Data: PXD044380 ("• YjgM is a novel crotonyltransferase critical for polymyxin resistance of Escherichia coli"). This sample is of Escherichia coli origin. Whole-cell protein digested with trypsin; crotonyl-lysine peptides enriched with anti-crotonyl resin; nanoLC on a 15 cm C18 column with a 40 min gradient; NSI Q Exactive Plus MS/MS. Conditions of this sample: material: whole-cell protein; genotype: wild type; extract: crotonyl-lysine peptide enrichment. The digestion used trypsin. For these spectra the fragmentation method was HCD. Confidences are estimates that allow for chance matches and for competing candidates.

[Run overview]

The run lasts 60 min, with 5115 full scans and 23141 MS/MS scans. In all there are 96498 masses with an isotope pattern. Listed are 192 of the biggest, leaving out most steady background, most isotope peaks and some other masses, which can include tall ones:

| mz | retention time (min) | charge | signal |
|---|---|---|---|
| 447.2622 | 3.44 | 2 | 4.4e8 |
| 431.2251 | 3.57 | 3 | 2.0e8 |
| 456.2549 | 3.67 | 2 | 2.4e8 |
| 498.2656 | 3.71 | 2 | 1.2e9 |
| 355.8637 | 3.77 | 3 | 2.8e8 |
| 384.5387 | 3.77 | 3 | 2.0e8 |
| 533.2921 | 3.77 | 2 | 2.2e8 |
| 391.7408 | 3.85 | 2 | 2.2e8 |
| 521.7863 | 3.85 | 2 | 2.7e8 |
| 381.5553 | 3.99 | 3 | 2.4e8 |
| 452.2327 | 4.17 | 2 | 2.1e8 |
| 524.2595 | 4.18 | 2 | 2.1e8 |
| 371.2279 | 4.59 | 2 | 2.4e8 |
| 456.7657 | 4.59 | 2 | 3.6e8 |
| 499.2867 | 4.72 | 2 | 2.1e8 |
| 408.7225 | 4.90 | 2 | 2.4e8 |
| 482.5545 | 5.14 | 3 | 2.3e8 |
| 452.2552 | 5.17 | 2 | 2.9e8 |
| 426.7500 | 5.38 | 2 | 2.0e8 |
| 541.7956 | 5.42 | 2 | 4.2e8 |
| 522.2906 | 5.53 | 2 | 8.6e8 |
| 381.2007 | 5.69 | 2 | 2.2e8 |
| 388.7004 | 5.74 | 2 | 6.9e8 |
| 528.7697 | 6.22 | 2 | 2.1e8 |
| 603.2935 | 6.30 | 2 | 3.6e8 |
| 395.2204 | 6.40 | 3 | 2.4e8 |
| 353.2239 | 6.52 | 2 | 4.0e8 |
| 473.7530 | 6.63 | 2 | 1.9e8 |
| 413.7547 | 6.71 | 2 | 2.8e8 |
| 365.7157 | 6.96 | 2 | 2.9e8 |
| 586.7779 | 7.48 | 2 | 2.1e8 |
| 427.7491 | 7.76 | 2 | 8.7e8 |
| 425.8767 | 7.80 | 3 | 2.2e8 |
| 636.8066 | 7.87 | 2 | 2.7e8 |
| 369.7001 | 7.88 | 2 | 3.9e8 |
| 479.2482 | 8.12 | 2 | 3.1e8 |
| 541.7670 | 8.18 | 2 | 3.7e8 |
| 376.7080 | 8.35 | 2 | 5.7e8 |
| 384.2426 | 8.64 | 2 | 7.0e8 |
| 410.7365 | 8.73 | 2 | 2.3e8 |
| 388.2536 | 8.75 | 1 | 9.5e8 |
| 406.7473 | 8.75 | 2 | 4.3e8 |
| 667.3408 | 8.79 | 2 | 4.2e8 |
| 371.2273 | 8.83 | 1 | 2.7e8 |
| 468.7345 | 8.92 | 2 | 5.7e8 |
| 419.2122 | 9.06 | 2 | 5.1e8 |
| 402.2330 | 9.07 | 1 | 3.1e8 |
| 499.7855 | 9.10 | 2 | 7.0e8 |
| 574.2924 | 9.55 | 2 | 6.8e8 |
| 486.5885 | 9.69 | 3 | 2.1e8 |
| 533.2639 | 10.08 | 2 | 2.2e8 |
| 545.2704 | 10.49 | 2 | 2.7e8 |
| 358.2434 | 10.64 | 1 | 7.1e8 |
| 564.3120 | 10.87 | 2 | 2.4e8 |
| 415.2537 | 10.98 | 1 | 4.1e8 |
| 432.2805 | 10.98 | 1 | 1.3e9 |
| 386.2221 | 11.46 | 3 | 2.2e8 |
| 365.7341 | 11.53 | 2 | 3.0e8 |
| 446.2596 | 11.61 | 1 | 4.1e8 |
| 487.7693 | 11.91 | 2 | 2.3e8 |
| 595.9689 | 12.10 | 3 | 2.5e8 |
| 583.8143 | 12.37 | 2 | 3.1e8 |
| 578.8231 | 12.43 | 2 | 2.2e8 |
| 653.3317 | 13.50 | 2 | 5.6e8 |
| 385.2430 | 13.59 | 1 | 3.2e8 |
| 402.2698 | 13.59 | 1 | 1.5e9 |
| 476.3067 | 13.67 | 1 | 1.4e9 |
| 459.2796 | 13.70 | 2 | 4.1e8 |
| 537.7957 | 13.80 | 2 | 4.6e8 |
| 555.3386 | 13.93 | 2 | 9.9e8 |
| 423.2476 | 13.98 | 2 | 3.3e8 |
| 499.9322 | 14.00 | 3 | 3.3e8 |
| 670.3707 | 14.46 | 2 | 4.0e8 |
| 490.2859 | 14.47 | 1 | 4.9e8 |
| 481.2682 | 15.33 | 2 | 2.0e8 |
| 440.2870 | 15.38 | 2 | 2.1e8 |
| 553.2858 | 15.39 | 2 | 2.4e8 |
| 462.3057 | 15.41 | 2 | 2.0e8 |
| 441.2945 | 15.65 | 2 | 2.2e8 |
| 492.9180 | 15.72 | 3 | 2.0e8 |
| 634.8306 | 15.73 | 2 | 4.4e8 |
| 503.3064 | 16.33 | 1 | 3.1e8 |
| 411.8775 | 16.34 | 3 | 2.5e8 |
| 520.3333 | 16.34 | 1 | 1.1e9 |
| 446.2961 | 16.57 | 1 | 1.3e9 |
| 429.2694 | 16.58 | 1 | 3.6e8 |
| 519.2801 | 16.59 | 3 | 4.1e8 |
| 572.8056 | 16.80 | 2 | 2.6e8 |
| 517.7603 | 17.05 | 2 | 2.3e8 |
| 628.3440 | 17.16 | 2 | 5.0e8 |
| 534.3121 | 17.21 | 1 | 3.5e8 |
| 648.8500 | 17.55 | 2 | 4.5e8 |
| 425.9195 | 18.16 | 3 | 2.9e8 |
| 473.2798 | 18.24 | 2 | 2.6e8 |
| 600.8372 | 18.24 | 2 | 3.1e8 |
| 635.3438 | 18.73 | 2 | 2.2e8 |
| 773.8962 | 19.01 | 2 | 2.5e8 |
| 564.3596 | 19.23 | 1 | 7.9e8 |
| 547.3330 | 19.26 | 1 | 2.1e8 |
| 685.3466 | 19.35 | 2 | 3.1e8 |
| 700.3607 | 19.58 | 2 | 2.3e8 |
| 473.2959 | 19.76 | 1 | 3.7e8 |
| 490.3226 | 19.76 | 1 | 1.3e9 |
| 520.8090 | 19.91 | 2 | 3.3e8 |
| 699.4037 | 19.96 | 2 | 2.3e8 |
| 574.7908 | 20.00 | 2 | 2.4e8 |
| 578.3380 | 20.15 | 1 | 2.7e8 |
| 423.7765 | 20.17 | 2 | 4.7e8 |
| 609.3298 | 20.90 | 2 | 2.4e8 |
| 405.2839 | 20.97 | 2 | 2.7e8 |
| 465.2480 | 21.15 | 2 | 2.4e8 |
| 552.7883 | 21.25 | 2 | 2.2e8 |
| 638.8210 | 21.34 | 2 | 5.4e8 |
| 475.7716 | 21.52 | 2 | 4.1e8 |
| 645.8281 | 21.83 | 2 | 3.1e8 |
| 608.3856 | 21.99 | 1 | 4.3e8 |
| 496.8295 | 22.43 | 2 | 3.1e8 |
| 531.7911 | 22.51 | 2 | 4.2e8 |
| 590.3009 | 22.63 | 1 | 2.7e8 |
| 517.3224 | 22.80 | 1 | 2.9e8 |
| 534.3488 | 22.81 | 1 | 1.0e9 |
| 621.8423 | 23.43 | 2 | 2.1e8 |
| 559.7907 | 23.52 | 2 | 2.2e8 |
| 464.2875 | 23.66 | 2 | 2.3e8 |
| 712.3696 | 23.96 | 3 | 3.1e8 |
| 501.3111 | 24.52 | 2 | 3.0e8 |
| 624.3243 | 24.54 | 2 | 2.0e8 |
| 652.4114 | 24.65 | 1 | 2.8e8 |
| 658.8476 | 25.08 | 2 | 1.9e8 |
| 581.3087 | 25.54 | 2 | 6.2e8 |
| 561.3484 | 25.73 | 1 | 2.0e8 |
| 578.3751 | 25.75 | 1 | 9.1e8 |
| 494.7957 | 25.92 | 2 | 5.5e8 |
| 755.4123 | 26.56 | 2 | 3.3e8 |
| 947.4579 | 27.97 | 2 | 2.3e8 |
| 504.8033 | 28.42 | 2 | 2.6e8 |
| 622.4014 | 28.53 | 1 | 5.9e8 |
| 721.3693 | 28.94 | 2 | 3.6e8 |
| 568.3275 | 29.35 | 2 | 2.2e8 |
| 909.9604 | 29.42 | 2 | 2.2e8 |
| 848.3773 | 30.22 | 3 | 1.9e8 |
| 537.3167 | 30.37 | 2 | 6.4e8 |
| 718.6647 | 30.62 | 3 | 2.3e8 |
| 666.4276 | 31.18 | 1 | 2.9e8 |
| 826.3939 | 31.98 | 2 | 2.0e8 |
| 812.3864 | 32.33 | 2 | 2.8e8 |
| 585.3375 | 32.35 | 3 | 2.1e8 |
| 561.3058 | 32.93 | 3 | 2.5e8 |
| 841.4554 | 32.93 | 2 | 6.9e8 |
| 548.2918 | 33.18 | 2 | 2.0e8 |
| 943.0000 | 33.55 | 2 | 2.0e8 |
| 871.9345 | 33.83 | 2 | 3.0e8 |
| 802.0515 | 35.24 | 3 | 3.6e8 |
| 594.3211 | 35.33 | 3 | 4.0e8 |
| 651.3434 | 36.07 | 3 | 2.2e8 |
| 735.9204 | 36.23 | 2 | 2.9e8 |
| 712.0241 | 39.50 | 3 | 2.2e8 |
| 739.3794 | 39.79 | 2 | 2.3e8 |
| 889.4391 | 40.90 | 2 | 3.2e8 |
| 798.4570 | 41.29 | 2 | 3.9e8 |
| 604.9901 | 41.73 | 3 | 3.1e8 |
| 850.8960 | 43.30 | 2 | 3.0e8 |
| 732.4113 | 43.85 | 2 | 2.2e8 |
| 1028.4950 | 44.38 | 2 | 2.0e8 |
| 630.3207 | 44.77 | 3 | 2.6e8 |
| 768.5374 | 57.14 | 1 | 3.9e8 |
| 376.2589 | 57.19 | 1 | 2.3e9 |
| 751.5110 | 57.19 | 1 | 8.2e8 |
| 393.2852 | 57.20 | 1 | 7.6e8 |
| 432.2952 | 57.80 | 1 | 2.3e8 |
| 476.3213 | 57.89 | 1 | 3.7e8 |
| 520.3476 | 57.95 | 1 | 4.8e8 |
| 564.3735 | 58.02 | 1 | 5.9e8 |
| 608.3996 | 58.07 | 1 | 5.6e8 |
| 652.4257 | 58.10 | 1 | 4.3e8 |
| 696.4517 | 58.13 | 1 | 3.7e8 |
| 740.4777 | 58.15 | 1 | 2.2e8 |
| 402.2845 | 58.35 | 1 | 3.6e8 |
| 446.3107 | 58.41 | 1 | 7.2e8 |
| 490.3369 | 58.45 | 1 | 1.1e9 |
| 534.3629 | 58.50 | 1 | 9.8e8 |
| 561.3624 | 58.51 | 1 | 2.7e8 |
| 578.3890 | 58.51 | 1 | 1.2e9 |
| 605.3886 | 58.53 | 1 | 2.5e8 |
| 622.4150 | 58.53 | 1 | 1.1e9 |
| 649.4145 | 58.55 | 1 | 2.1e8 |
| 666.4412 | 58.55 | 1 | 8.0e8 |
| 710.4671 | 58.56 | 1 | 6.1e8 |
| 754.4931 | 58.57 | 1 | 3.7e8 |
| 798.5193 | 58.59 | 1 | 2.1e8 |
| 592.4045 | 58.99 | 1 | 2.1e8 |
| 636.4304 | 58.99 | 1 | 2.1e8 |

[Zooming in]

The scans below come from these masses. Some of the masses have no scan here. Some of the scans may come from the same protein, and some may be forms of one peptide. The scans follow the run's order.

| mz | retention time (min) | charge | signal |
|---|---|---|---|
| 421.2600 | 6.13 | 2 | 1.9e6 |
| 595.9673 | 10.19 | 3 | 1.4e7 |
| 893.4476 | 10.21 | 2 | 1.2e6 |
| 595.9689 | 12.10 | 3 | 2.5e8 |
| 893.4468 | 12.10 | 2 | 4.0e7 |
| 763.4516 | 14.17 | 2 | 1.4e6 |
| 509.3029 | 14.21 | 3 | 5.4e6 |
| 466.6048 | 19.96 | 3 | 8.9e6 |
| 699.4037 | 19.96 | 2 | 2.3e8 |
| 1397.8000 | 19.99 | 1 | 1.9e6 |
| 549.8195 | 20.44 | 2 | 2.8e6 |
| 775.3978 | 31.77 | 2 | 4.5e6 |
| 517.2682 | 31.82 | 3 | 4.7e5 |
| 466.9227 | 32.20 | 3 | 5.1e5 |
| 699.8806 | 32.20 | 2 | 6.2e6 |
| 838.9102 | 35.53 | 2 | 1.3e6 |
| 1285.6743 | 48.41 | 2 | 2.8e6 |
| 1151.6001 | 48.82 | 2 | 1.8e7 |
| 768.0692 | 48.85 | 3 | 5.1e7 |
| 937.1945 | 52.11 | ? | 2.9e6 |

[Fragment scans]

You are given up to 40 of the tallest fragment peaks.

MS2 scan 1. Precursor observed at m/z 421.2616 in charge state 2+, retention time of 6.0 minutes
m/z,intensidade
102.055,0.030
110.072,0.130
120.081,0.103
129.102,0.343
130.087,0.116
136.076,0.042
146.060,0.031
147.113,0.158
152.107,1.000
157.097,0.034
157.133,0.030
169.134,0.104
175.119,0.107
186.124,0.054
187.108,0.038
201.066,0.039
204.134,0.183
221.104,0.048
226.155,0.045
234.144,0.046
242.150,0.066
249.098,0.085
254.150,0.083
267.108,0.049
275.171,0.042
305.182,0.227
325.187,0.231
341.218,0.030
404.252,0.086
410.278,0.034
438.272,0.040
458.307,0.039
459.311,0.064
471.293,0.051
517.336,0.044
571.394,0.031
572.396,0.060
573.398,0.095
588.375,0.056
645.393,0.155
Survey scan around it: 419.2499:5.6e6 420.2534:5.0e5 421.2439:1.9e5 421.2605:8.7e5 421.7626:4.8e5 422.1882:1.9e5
Ranked matches:
1. K[+68.0262]GAIVTGK (99%)
Protein: Small ribosomal subunit protein bS1 (rpsA, P0AG69)
Peak assignments: 129.102 -> y1-H2O, 130.087 -> y1-NH3, 147.113 -> y1, 169.134 -> a1, 186.124 -> y2-H2O, 187.108 -> y2-NH3, 204.134 -> y2, 226.155 -> a2, 242.150 -> int GAI, 254.150 -> b2, 305.182 -> y3, 325.187 -> b3, 341.218 -> int GAIV, 404.252 -> y4, 410.278 -> a4, 438.272 -> b4, 517.336 -> y5, 588.375 -> y6, 645.393 -> y7

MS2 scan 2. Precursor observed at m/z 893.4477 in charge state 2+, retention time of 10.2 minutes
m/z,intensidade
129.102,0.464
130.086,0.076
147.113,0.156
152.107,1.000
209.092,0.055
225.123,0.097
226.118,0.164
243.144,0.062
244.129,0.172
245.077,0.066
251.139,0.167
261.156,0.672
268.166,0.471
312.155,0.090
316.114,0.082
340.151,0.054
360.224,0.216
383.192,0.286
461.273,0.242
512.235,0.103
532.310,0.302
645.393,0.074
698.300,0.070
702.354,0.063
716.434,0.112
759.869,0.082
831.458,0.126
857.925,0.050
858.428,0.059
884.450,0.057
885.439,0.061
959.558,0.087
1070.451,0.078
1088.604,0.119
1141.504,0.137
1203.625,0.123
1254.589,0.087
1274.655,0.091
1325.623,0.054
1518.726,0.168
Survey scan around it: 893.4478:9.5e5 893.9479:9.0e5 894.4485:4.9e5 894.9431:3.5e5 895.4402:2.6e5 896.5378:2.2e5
Ranked matches:
1. AK[+68.0262]DEADEKDAIATVNK (99%)
Protein: Small ribosomal subunit protein bS1 (rpsA, P0AG69)
Peak assignments: 129.102 -> y1-H2O, 130.086 -> y1-NH3, 147.113 -> y1, 243.144 -> y2-H2O, 244.129 -> y2-NH3, 245.077 -> int DE, 251.139 -> b2-NH3, 261.156 -> y2, 268.166 -> b2, 312.155 -> int K[+68.0262]D, 316.114 -> int DEA, 360.224 -> y3, 383.192 -> b3, 461.273 -> y4, 512.235 -> b4, 532.310 -> y5, 645.393 -> y6, 698.300 -> b6, 702.354 -> y13²⁺, 716.434 -> y7, 759.869 -> y14²⁺, 831.458 -> y8, 857.925 -> y15²⁺, 858.428 -> y15²⁺ M+1, 884.450 -> precursor-H2O²⁺, 959.558 -> y9, 1088.604 -> y10, 1141.504 -> b10, 1203.625 -> y11, 1254.589 -> b11, 1274.655 -> y12, 1325.623 -> b12, 1518.726 -> y14

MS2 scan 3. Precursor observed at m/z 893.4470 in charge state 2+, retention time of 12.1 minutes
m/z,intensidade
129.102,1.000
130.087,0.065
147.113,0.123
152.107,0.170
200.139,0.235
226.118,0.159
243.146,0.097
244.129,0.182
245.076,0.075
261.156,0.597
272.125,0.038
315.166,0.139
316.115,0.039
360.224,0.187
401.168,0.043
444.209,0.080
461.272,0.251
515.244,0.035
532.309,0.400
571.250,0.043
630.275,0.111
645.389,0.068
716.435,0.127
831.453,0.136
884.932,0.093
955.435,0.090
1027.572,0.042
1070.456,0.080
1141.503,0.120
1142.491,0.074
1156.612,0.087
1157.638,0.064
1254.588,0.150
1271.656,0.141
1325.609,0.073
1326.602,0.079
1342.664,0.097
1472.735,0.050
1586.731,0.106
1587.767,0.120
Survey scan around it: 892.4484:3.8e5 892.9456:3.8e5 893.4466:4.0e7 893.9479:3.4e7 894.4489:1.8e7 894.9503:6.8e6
Same precursor as scan 2, but 2 min later. A modification may sit on another residue here, which would move the fragments between the two sites. Recurring here: scan 2's y1, y2, y3, y4, y5, y6, y7 and y8.
Ranked matches:
1. AKDEADEK[+68.0262]DAIATVNK (99%)
Protein: Small ribosomal subunit protein bS1 (rpsA, P0AG69)
Peak assignments: 129.102 -> y1-H2O, 130.087 -> y1-NH3, 147.113 -> y1, 200.139 -> b2, 243.146 -> y2-H2O, 244.129 -> y2-NH3, 245.076 -> int DE, 261.156 -> y2, 315.166 -> b3, 316.115 -> int DEA, 360.224 -> y3, 444.209 -> b4, 461.272 -> y4, 515.244 -> b5, 532.309 -> y5, 571.250 -> b10²⁺, 630.275 -> b6, 645.389 -> y6, 716.435 -> y7, 831.453 -> y8, 884.932 -> precursor-NH3²⁺, 955.435 -> b8, 1027.572 -> y9, 1070.456 -> b9, 1141.503 -> b10, 1156.612 -> y10, 1254.588 -> b11, 1271.656 -> y11, 1325.609 -> b12, 1326.602 -> b12 M+1, 1342.664 -> y12, 1586.731 -> y14

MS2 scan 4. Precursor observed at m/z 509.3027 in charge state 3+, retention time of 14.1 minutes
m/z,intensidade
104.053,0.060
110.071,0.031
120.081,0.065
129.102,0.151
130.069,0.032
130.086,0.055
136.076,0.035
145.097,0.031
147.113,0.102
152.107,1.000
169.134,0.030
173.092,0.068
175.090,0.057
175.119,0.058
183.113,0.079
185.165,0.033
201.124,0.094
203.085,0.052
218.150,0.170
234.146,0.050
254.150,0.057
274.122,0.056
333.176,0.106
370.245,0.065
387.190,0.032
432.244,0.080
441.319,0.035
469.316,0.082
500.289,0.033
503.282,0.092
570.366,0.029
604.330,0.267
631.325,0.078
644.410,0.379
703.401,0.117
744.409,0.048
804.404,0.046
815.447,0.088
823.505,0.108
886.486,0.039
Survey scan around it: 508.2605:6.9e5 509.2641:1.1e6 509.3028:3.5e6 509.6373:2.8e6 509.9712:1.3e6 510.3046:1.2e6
Ranked matches:
1. KGAIVTGK[+68.0262]VTAVDAK (99%)
Protein: Small ribosomal subunit protein bS1 (rpsA, P0AG69)
Peak assignments: 120.081 -> b3-H2O²⁺, 129.102 -> y1-H2O, 130.086 -> y1-NH3, 147.113 -> y1, 201.124 -> y2-NH3, 218.150 -> y2, 333.176 -> y3, 370.245 -> b4, 387.190 -> int TAVD, 432.244 -> y4, 441.319 -> a5, 469.316 -> b5, 503.282 -> y5, 570.366 -> b6, 604.330 -> y6, 703.401 -> y7, 823.505 -> b8

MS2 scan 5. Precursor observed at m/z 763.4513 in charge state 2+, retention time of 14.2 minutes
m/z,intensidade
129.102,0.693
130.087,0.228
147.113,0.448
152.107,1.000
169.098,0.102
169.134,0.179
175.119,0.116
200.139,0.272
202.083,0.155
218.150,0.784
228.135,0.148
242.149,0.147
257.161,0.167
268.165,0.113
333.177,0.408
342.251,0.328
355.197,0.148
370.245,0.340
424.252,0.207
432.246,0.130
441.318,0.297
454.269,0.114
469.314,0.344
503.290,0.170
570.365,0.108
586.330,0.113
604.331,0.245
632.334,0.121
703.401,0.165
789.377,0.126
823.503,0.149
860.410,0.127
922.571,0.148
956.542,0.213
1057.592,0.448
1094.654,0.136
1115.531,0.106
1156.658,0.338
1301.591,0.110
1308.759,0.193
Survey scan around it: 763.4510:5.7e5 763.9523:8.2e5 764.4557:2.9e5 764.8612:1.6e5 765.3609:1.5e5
The same neutral mass as scan 4, at another charge and at about the same time. Recurring here: scan 4's b6, b8, y1, y2, y3, y4, y6 and y7.
Ranked matches:
1. KGAIVTGK[+68.0262]VTAVDAK (99%)
Protein: Small ribosomal subunit protein bS1 (rpsA, P0AG69)
Peak assignments: 129.102 -> y1-H2O, 130.087 -> y1-NH3, 147.113 -> y1, 169.098 -> b2-NH3, 200.139 -> y2-H2O, 218.150 -> y2, 242.149 -> int GAI, 257.161 -> b3, 333.177 -> y3, 342.251 -> a4, 355.197 -> int TGK[+68.0262], 370.245 -> b4, 432.246 -> y4, 441.318 -> a5, 454.269 -> int VTGK[+68.0262], 469.314 -> b5, 570.365 -> b6, 604.331 -> y6, 703.401 -> y7, 823.503 -> b8, 922.571 -> b9, 956.542 -> y9, 1057.592 -> y10, 1094.654 -> b11, 1156.658 -> y11, 1308.759 -> b13

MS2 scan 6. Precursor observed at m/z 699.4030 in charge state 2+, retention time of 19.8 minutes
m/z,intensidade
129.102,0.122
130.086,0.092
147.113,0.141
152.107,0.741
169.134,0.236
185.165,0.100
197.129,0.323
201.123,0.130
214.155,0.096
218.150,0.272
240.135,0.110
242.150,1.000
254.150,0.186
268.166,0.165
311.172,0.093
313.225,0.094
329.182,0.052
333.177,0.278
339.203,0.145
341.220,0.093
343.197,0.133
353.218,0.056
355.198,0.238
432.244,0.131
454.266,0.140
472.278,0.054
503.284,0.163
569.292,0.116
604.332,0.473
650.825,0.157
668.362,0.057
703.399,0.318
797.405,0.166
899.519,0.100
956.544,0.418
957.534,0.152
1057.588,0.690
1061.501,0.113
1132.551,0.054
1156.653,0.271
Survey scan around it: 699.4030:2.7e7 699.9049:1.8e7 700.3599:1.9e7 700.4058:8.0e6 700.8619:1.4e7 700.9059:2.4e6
Against scan 4, this peptide measures about 128.09 Da lighter. Shared peaks include that scan's y1, y2, y3, y4, y5, y6 and y7. Shifted by that mass: that scan's b4 to 242.150 (b3 here), b5 to 341.220 (b4 here).
Ranked matches:
1. GAIVTGK[+68.0262]VTAVDAK (99%)
Protein: Small ribosomal subunit protein bS1 (rpsA, P0AG69)
Peak assignments: 129.102 -> y1-H2O, 130.086 -> y1-NH3, 147.113 -> y1, 201.123 -> y2-NH3, 214.155 -> a3, 218.150 -> y2, 242.150 -> b3, 254.150 -> int GK[+68.0262], 313.225 -> a4, 333.177 -> y3, 339.203 -> b7-H2O²⁺, 341.220 -> b4, 343.197 -> y7-H2O²⁺, 353.218 -> int GK[+68.0262]V, 355.198 -> int TGK[+68.0262], 432.244 -> y4, 454.266 -> int VTGK[+68.0262], 503.284 -> y5, 604.332 -> y6, 703.399 -> y7, 899.519 -> y8, 956.544 -> y9, 1057.588 -> y10, 1156.653 -> y11

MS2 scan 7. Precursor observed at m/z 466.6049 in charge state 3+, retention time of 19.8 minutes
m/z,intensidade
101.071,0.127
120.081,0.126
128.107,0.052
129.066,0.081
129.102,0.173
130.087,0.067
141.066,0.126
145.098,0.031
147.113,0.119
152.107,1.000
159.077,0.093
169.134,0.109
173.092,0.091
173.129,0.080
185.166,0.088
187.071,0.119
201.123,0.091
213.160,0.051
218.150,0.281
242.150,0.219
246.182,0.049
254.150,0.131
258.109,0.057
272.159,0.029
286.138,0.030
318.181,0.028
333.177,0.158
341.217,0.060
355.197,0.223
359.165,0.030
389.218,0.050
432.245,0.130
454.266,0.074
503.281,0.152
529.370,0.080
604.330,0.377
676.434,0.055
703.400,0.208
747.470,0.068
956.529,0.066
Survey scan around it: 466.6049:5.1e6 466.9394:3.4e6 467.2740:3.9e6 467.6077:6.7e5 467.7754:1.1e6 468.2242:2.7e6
Same neutral mass as scan 6, in a different charge state and at about the same time. Shared peaks include that scan's y1, y2, y3, y4, y5, y6, y7 and y9.
Ranked matches:
1. GAIVTGK[+68.0262]VTAVDAK (99%)
Protein: Small ribosomal subunit protein bS1 (rpsA, P0AG69)
Peak assignments: 101.071 -> a2, 129.066 -> b2, 129.102 -> y1-H2O, 130.087 -> y1-NH3, 141.066 -> int TG-H2O, 145.098 -> int TA-CO, 147.113 -> y1, 159.077 -> int TG, 173.092 -> int TA, 185.166 -> int IV-CO, 187.071 -> int DA, 201.123 -> y2-NH3, 213.160 -> int IV, 218.150 -> y2, 242.150 -> b3, 254.150 -> int GK[+68.0262], 272.159 -> int VTA, 286.138 -> int AVD, 333.177 -> y3, 341.217 -> b4, 355.197 -> int TGK[+68.0262], 432.245 -> y4, 454.266 -> int VTGK[+68.0262], 503.281 -> y5, 604.330 -> y6, 703.400 -> y7, 956.529 -> y9

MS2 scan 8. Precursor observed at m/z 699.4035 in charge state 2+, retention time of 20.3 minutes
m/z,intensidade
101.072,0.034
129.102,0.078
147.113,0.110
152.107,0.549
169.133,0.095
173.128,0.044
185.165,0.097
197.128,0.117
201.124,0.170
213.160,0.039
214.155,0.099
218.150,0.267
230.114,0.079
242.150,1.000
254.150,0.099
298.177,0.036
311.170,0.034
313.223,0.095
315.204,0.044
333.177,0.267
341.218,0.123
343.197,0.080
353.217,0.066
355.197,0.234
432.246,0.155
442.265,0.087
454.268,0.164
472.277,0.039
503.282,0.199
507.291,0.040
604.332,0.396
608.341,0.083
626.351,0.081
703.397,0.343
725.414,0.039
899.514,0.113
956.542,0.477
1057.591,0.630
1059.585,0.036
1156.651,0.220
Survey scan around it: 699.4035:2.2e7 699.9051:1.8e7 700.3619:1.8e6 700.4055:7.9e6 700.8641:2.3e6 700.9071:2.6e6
The same neutral mass as scan 7, in a different charge state and at about the same time. Recurring here: that scan's y1, y2, y3, y4, y5, y6, y7 and y9.
Ranked matches:
1. GAIVTGK[+68.0262]VTAVDAK (99%)
Protein: Small ribosomal subunit protein bS1 (rpsA, P0AG69)
Peak assignments: 101.072 -> a2, 129.102 -> y1-H2O, 147.113 -> y1, 185.165 -> int IV-CO, 201.124 -> y2-NH3, 213.160 -> int IV, 214.155 -> a3, 218.150 -> y2, 242.150 -> b3, 254.150 -> int GK[+68.0262], 313.223 -> a4, 333.177 -> y3, 341.218 -> b4, 343.197 -> y7-H2O²⁺, 353.217 -> int GK[+68.0262]V, 355.197 -> int TGK[+68.0262], 432.246 -> y4, 442.265 -> b5, 454.268 -> int VTGK[+68.0262], 503.282 -> y5, 604.332 -> y6, 626.351 -> b13²⁺, 703.397 -> y7, 899.514 -> y8, 956.542 -> y9, 1057.591 -> y10, 1156.651 -> y11

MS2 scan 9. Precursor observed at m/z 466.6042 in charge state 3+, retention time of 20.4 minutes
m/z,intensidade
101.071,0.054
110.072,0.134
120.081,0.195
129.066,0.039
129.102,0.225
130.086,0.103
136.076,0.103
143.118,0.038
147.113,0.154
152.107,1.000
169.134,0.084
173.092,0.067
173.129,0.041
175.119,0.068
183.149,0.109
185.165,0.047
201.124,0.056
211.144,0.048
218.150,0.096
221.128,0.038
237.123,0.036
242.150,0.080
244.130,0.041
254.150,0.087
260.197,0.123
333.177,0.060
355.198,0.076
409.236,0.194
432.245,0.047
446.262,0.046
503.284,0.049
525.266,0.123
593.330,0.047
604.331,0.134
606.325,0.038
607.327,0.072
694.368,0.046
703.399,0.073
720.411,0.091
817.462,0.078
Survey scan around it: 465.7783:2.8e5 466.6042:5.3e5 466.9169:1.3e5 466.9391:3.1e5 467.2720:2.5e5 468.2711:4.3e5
The same neutral mass as scan 6, at another charge. Recurring here: that scan's b3, y1, y2, y3, y4, y5, y6 and y7.
Ranked matches:
1. GAIVTGK[+68.0262]VTAVDAK (99%)
Protein: Small ribosomal subunit protein bS1 (rpsA, P0AG69)
Peak assignments: 101.071 -> a2, 129.066 -> b2, 129.102 -> y1-H2O, 130.086 -> y1-NH3, 147.113 -> y1, 201.124 -> y2-NH3, 218.150 -> y2, 242.150 -> b3, 333.177 -> y3, 355.198 -> int TGK[+68.0262], 432.245 -> y4, 503.284 -> y5, 604.331 -> y6, 703.399 -> y7

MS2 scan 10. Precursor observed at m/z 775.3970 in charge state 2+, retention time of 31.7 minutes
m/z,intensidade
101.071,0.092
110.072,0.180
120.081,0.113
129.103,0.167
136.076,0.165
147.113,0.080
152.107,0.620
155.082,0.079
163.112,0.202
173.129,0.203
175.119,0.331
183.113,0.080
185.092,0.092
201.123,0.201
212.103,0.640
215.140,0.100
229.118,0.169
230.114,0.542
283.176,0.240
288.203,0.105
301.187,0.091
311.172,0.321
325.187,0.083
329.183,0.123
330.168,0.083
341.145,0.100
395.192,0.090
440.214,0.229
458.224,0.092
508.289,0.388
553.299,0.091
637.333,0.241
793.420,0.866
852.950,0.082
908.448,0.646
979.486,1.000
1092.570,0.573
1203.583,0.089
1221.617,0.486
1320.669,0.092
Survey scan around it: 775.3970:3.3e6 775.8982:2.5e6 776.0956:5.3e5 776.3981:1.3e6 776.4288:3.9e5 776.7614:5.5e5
Ranked matches:
1. GATVELADGVEGYLR (99%)
Protein: Small ribosomal subunit protein bS1 (rpsA, P0AG69)
Peak assignments: 101.071 -> a2, 136.076 -> immonium Y, 173.129 -> int TV-CO, 175.119 -> y1, 183.113 -> int TV-H2O, 201.123 -> int TV, 212.103 -> b3-H2O, 229.118 -> int VE, 230.114 -> b3, 288.203 -> y2, 301.187 -> a4, 311.172 -> b4-H2O, 329.183 -> b4, 330.168 -> int TVE, 440.214 -> b5-H2O, 458.224 -> b5, 508.289 -> y4, 553.299 -> b6-H2O, 637.333 -> y5, 793.420 -> y7, 908.448 -> y8, 979.486 -> y9, 1092.570 -> y10, 1221.617 -> y11

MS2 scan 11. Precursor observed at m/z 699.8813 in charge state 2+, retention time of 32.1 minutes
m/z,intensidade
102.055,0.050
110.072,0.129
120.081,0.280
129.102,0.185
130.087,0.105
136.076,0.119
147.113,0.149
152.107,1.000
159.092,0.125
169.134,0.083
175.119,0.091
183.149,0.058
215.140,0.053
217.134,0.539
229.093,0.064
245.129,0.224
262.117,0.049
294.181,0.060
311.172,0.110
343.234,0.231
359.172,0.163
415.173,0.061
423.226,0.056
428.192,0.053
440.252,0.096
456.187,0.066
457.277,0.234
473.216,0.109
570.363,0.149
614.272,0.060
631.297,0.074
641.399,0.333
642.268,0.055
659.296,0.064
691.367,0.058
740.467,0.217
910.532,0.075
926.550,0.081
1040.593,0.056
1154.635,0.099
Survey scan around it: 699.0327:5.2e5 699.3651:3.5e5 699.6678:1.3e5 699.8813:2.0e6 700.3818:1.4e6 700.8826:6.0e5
Ranked matches:
1. PFNNWVALNK[+68.0262]K (90%)
Protein: Small ribosomal subunit protein bS1 (rpsA, P0AG69)
Peak assignments: 120.081 -> immonium F, 129.102 -> y1-H2O, 130.087 -> y1-NH3, 147.113 -> y1, 159.092 -> immonium W, 217.134 -> a2, 229.093 -> int NN, 245.129 -> b2, 262.117 -> int FN, 311.172 -> int NK[+68.0262], 343.234 -> y2, 359.172 -> b3, 415.173 -> int NNW, 440.252 -> y3-NH3, 456.187 -> b4-NH3, 457.277 -> y3, 473.216 -> b4, 570.363 -> y4, 631.297 -> a5, 641.399 -> y5, 642.268 -> b5-NH3, 659.296 -> b5, 691.367 -> precursor-NH3²⁺, 740.467 -> y6, 926.550 -> y7, 1040.593 -> y8, 1154.635 -> y9

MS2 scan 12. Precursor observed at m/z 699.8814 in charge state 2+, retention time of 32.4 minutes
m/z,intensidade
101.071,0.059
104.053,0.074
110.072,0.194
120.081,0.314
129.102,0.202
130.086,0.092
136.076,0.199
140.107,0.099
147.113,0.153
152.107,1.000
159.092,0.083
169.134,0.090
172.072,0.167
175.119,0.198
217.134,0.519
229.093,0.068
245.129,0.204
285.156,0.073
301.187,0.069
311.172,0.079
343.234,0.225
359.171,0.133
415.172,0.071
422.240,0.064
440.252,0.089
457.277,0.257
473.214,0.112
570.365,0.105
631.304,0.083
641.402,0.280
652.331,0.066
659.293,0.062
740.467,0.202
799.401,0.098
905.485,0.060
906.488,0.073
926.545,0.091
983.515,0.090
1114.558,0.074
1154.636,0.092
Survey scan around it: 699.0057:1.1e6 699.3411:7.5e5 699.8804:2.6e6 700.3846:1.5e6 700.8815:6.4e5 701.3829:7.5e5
The same precursor as scan 11 and at about the same time. Recurring here: scan 11's y1, y2, y3, y4, y5, y6, y7 and y9.
Ranked matches:
1. PFNNWVALNK[+68.0262]K (90%)
Protein: Small ribosomal subunit protein bS1 (rpsA, P0AG69)
Peak assignments: 120.081 -> immonium F, 129.102 -> y1-H2O, 130.086 -> y1-NH3, 147.113 -> y1, 159.092 -> immonium W, 217.134 -> a2, 229.093 -> int NN, 245.129 -> b2, 311.172 -> int NK[+68.0262], 343.234 -> y2, 359.171 -> b3, 415.172 -> int NNW, 440.252 -> y3-NH3, 457.277 -> y3, 473.214 -> b4, 570.365 -> y4, 631.304 -> a5, 641.402 -> y5, 659.293 -> b5, 740.467 -> y6, 926.545 -> y7, 1154.636 -> y9

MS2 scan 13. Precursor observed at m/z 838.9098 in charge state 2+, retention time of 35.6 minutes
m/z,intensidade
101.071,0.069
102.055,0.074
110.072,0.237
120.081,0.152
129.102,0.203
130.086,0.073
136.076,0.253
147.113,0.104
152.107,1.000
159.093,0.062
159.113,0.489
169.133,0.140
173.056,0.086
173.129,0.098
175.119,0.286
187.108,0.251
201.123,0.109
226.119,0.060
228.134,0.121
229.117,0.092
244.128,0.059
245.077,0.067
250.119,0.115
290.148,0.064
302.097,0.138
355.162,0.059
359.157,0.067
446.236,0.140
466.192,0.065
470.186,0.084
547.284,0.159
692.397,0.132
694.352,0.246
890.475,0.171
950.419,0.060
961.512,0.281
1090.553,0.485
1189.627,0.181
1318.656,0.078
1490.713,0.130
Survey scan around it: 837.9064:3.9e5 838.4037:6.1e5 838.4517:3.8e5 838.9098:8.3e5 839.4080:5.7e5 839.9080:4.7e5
Ranked matches:
1. SVGDEVEAK[+68.0262]FTGVDR (90%)
Protein: Small ribosomal subunit protein bS1 (rpsA, P0AG69)
Peak assignments: 102.055 -> immonium E, 120.081 -> immonium F, 159.113 -> a2, 173.056 -> int GD, 175.119 -> y1, 187.108 -> b2, 201.123 -> int EV-CO, 226.119 -> b3-H2O, 229.117 -> int EV, 244.128 -> b3, 245.077 -> int DE, 290.148 -> y2, 302.097 -> int GDE, 359.157 -> b4, 446.236 -> y4, 470.186 -> b5-H2O, 547.284 -> y5, 694.352 -> y6, 890.475 -> y7, 961.512 -> y8, 1090.553 -> y9, 1189.627 -> y10, 1318.656 -> y11, 1490.713 -> y13

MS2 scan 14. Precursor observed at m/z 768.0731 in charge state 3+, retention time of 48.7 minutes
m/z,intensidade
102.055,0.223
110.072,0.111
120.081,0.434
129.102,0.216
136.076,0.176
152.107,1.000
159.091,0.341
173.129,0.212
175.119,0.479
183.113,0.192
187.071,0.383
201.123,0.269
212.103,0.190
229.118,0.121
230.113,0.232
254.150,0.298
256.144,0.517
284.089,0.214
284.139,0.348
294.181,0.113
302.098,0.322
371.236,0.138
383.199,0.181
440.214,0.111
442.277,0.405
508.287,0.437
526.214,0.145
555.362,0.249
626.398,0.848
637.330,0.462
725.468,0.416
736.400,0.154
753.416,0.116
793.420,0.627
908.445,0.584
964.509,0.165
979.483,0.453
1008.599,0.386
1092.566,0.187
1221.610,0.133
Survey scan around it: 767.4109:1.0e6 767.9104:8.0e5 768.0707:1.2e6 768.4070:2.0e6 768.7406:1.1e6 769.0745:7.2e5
Compared with scan 10, the neutral mass is about 752.42 Da heavier. Recurring here: scan 10's y1, y4, y5, y7, y8, y9, y10 and y11.
Ranked matches:
1. VTAVDAK[+68.0262]GATVELADGVEGYLR (99%)
Protein: Small ribosomal subunit protein bS1 (rpsA, P0AG69)
Peak assignments: 102.055 -> immonium E, 136.076 -> immonium Y, 173.129 -> a2, 175.119 -> y1, 183.113 -> b2-H2O, 187.071 -> int DA, 201.123 -> b2, 212.103 -> int GAT-H2O, 229.118 -> int VE, 230.113 -> int GAT, 254.150 -> b3-H2O, 440.214 -> int DAK[+68.0262]G, 508.287 -> y4, 637.330 -> y5, 736.400 -> y6, 753.416 -> b7, 793.420 -> y7, 908.445 -> y8, 964.509 -> b10-H2O, 979.483 -> y9, 1092.566 -> y10, 1221.610 -> y11

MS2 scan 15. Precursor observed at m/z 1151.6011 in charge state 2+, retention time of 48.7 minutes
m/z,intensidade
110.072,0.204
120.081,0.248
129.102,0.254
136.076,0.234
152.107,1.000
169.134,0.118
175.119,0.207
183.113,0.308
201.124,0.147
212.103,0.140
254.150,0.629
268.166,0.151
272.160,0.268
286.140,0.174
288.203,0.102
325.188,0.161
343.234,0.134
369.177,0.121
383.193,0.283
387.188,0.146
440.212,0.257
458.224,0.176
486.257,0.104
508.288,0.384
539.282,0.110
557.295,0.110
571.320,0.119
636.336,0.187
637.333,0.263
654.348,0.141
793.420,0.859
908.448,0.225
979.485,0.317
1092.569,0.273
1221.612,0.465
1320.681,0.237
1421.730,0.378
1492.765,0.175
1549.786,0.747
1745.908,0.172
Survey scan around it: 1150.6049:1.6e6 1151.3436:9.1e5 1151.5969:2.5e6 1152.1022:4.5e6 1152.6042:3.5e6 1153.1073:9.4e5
The same neutral mass as scan 14, at another charge and at about the same time. The peaks in common include that scan's y1, y4, y5, y7, y8, y9, y10 and y11.
Ranked matches:
1. VTAVDAK[+68.0262]GATVELADGVEGYLR (99%)
Protein: Small ribosomal subunit protein bS1 (rpsA, P0AG69)
Peak assignments: 136.076 -> immonium Y, 175.119 -> y1, 183.113 -> b2-H2O, 201.124 -> b2, 254.150 -> b3-H2O, 268.166 -> int AK[+68.0262], 272.160 -> b3, 286.140 -> int AVD, 288.203 -> y2, 325.188 -> int AK[+68.0262]G, 383.193 -> int DAK[+68.0262], 387.188 -> int TAVD, 440.212 -> int DAK[+68.0262]G, 486.257 -> b5, 508.288 -> y4, 539.282 -> b6-H2O, 557.295 -> b6, 637.333 -> y5, 793.420 -> y7, 908.448 -> y8, 979.485 -> y9, 1092.569 -> y10, 1221.612 -> y11, 1320.681 -> y12, 1421.730 -> y13, 1492.765 -> y14, 1549.786 -> y15, 1745.908 -> y16

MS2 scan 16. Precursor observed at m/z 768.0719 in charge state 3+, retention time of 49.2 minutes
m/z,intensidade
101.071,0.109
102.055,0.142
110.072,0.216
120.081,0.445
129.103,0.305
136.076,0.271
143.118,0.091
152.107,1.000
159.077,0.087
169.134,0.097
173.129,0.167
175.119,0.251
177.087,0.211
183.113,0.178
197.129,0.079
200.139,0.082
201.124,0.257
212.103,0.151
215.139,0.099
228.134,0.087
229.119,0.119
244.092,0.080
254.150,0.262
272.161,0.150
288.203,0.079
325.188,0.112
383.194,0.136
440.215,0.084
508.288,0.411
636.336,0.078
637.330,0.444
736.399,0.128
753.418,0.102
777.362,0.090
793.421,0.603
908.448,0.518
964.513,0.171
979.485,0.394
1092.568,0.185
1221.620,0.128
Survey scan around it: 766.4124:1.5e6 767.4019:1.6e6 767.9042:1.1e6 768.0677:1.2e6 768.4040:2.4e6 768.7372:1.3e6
The same precursor as scan 14. Recurring here: scan 14's y4, y5, y6, y7, y8, y9, y10 and y11.
Ranked matches:
1. VTAVDAK[+68.0262]GATVELADGVEGYLR (99%)
Protein: Small ribosomal subunit protein bS1 (rpsA, P0AG69)
Peak assignments: 102.055 -> immonium E, 136.076 -> immonium Y, 173.129 -> a2, 175.119 -> y1, 183.113 -> b2-H2O, 201.124 -> b2, 229.119 -> int VE, 244.092 -> int ADG, 254.150 -> b3-H2O, 272.161 -> b3, 288.203 -> y2, 325.188 -> int AK[+68.0262]G, 383.194 -> int DAK[+68.0262], 440.215 -> int DAK[+68.0262]G, 508.288 -> y4, 637.330 -> y5, 736.399 -> y6, 753.418 -> b7, 793.421 -> y7, 908.448 -> y8, 964.513 -> b10-H2O, 979.485 -> y9, 1092.568 -> y10, 1221.620 -> y11

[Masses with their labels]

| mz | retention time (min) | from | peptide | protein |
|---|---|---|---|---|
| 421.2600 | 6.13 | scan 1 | K[+68.0262]GAIVTGK | rpsA |
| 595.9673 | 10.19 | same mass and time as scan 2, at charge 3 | AK[+68.0262]DEADEKDAIATVNK | rpsA |
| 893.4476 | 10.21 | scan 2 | AK[+68.0262]DEADEKDAIATVNK | rpsA |
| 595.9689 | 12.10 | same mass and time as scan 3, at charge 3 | AKDEADEK[+68.0262]DAIATVNK | rpsA |
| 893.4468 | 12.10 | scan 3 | AKDEADEK[+68.0262]DAIATVNK | rpsA |
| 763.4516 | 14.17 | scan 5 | KGAIVTGK[+68.0262]VTAVDAK | rpsA |
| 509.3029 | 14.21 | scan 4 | KGAIVTGK[+68.0262]VTAVDAK | rpsA |
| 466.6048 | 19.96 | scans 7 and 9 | GAIVTGK[+68.0262]VTAVDAK | rpsA |
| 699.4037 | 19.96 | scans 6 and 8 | GAIVTGK[+68.0262]VTAVDAK | rpsA |
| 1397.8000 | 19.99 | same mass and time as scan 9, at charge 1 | GAIVTGK[+68.0262]VTAVDAK | rpsA |
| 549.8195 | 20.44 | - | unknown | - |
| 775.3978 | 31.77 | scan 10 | GATVELADGVEGYLR | rpsA |
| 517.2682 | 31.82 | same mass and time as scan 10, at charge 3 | GATVELADGVEGYLR | rpsA |
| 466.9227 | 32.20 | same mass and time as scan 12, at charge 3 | PFNNWVALNK[+68.0262]K | rpsA |
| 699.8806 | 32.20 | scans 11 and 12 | PFNNWVALNK[+68.0262]K | rpsA |
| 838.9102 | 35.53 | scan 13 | SVGDEVEAK[+68.0262]FTGVDR | rpsA |
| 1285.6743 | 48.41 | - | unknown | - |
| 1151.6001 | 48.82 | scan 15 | VTAVDAK[+68.0262]GATVELADGVEGYLR | rpsA |
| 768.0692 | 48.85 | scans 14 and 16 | VTAVDAK[+68.0262]GATVELADGVEGYLR | rpsA |
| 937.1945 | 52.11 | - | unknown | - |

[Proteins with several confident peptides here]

- Scans 1, 2, 3, 4, 5, 6, 7, 8, 9, 10, 11, 12, 13, 14, 15 and 16: 8 peptides of Small ribosomal subunit protein bS1 (rpsA, P0AG69). These scans cover residues 440-479, 496-510 and 521-536 of its 557 residues.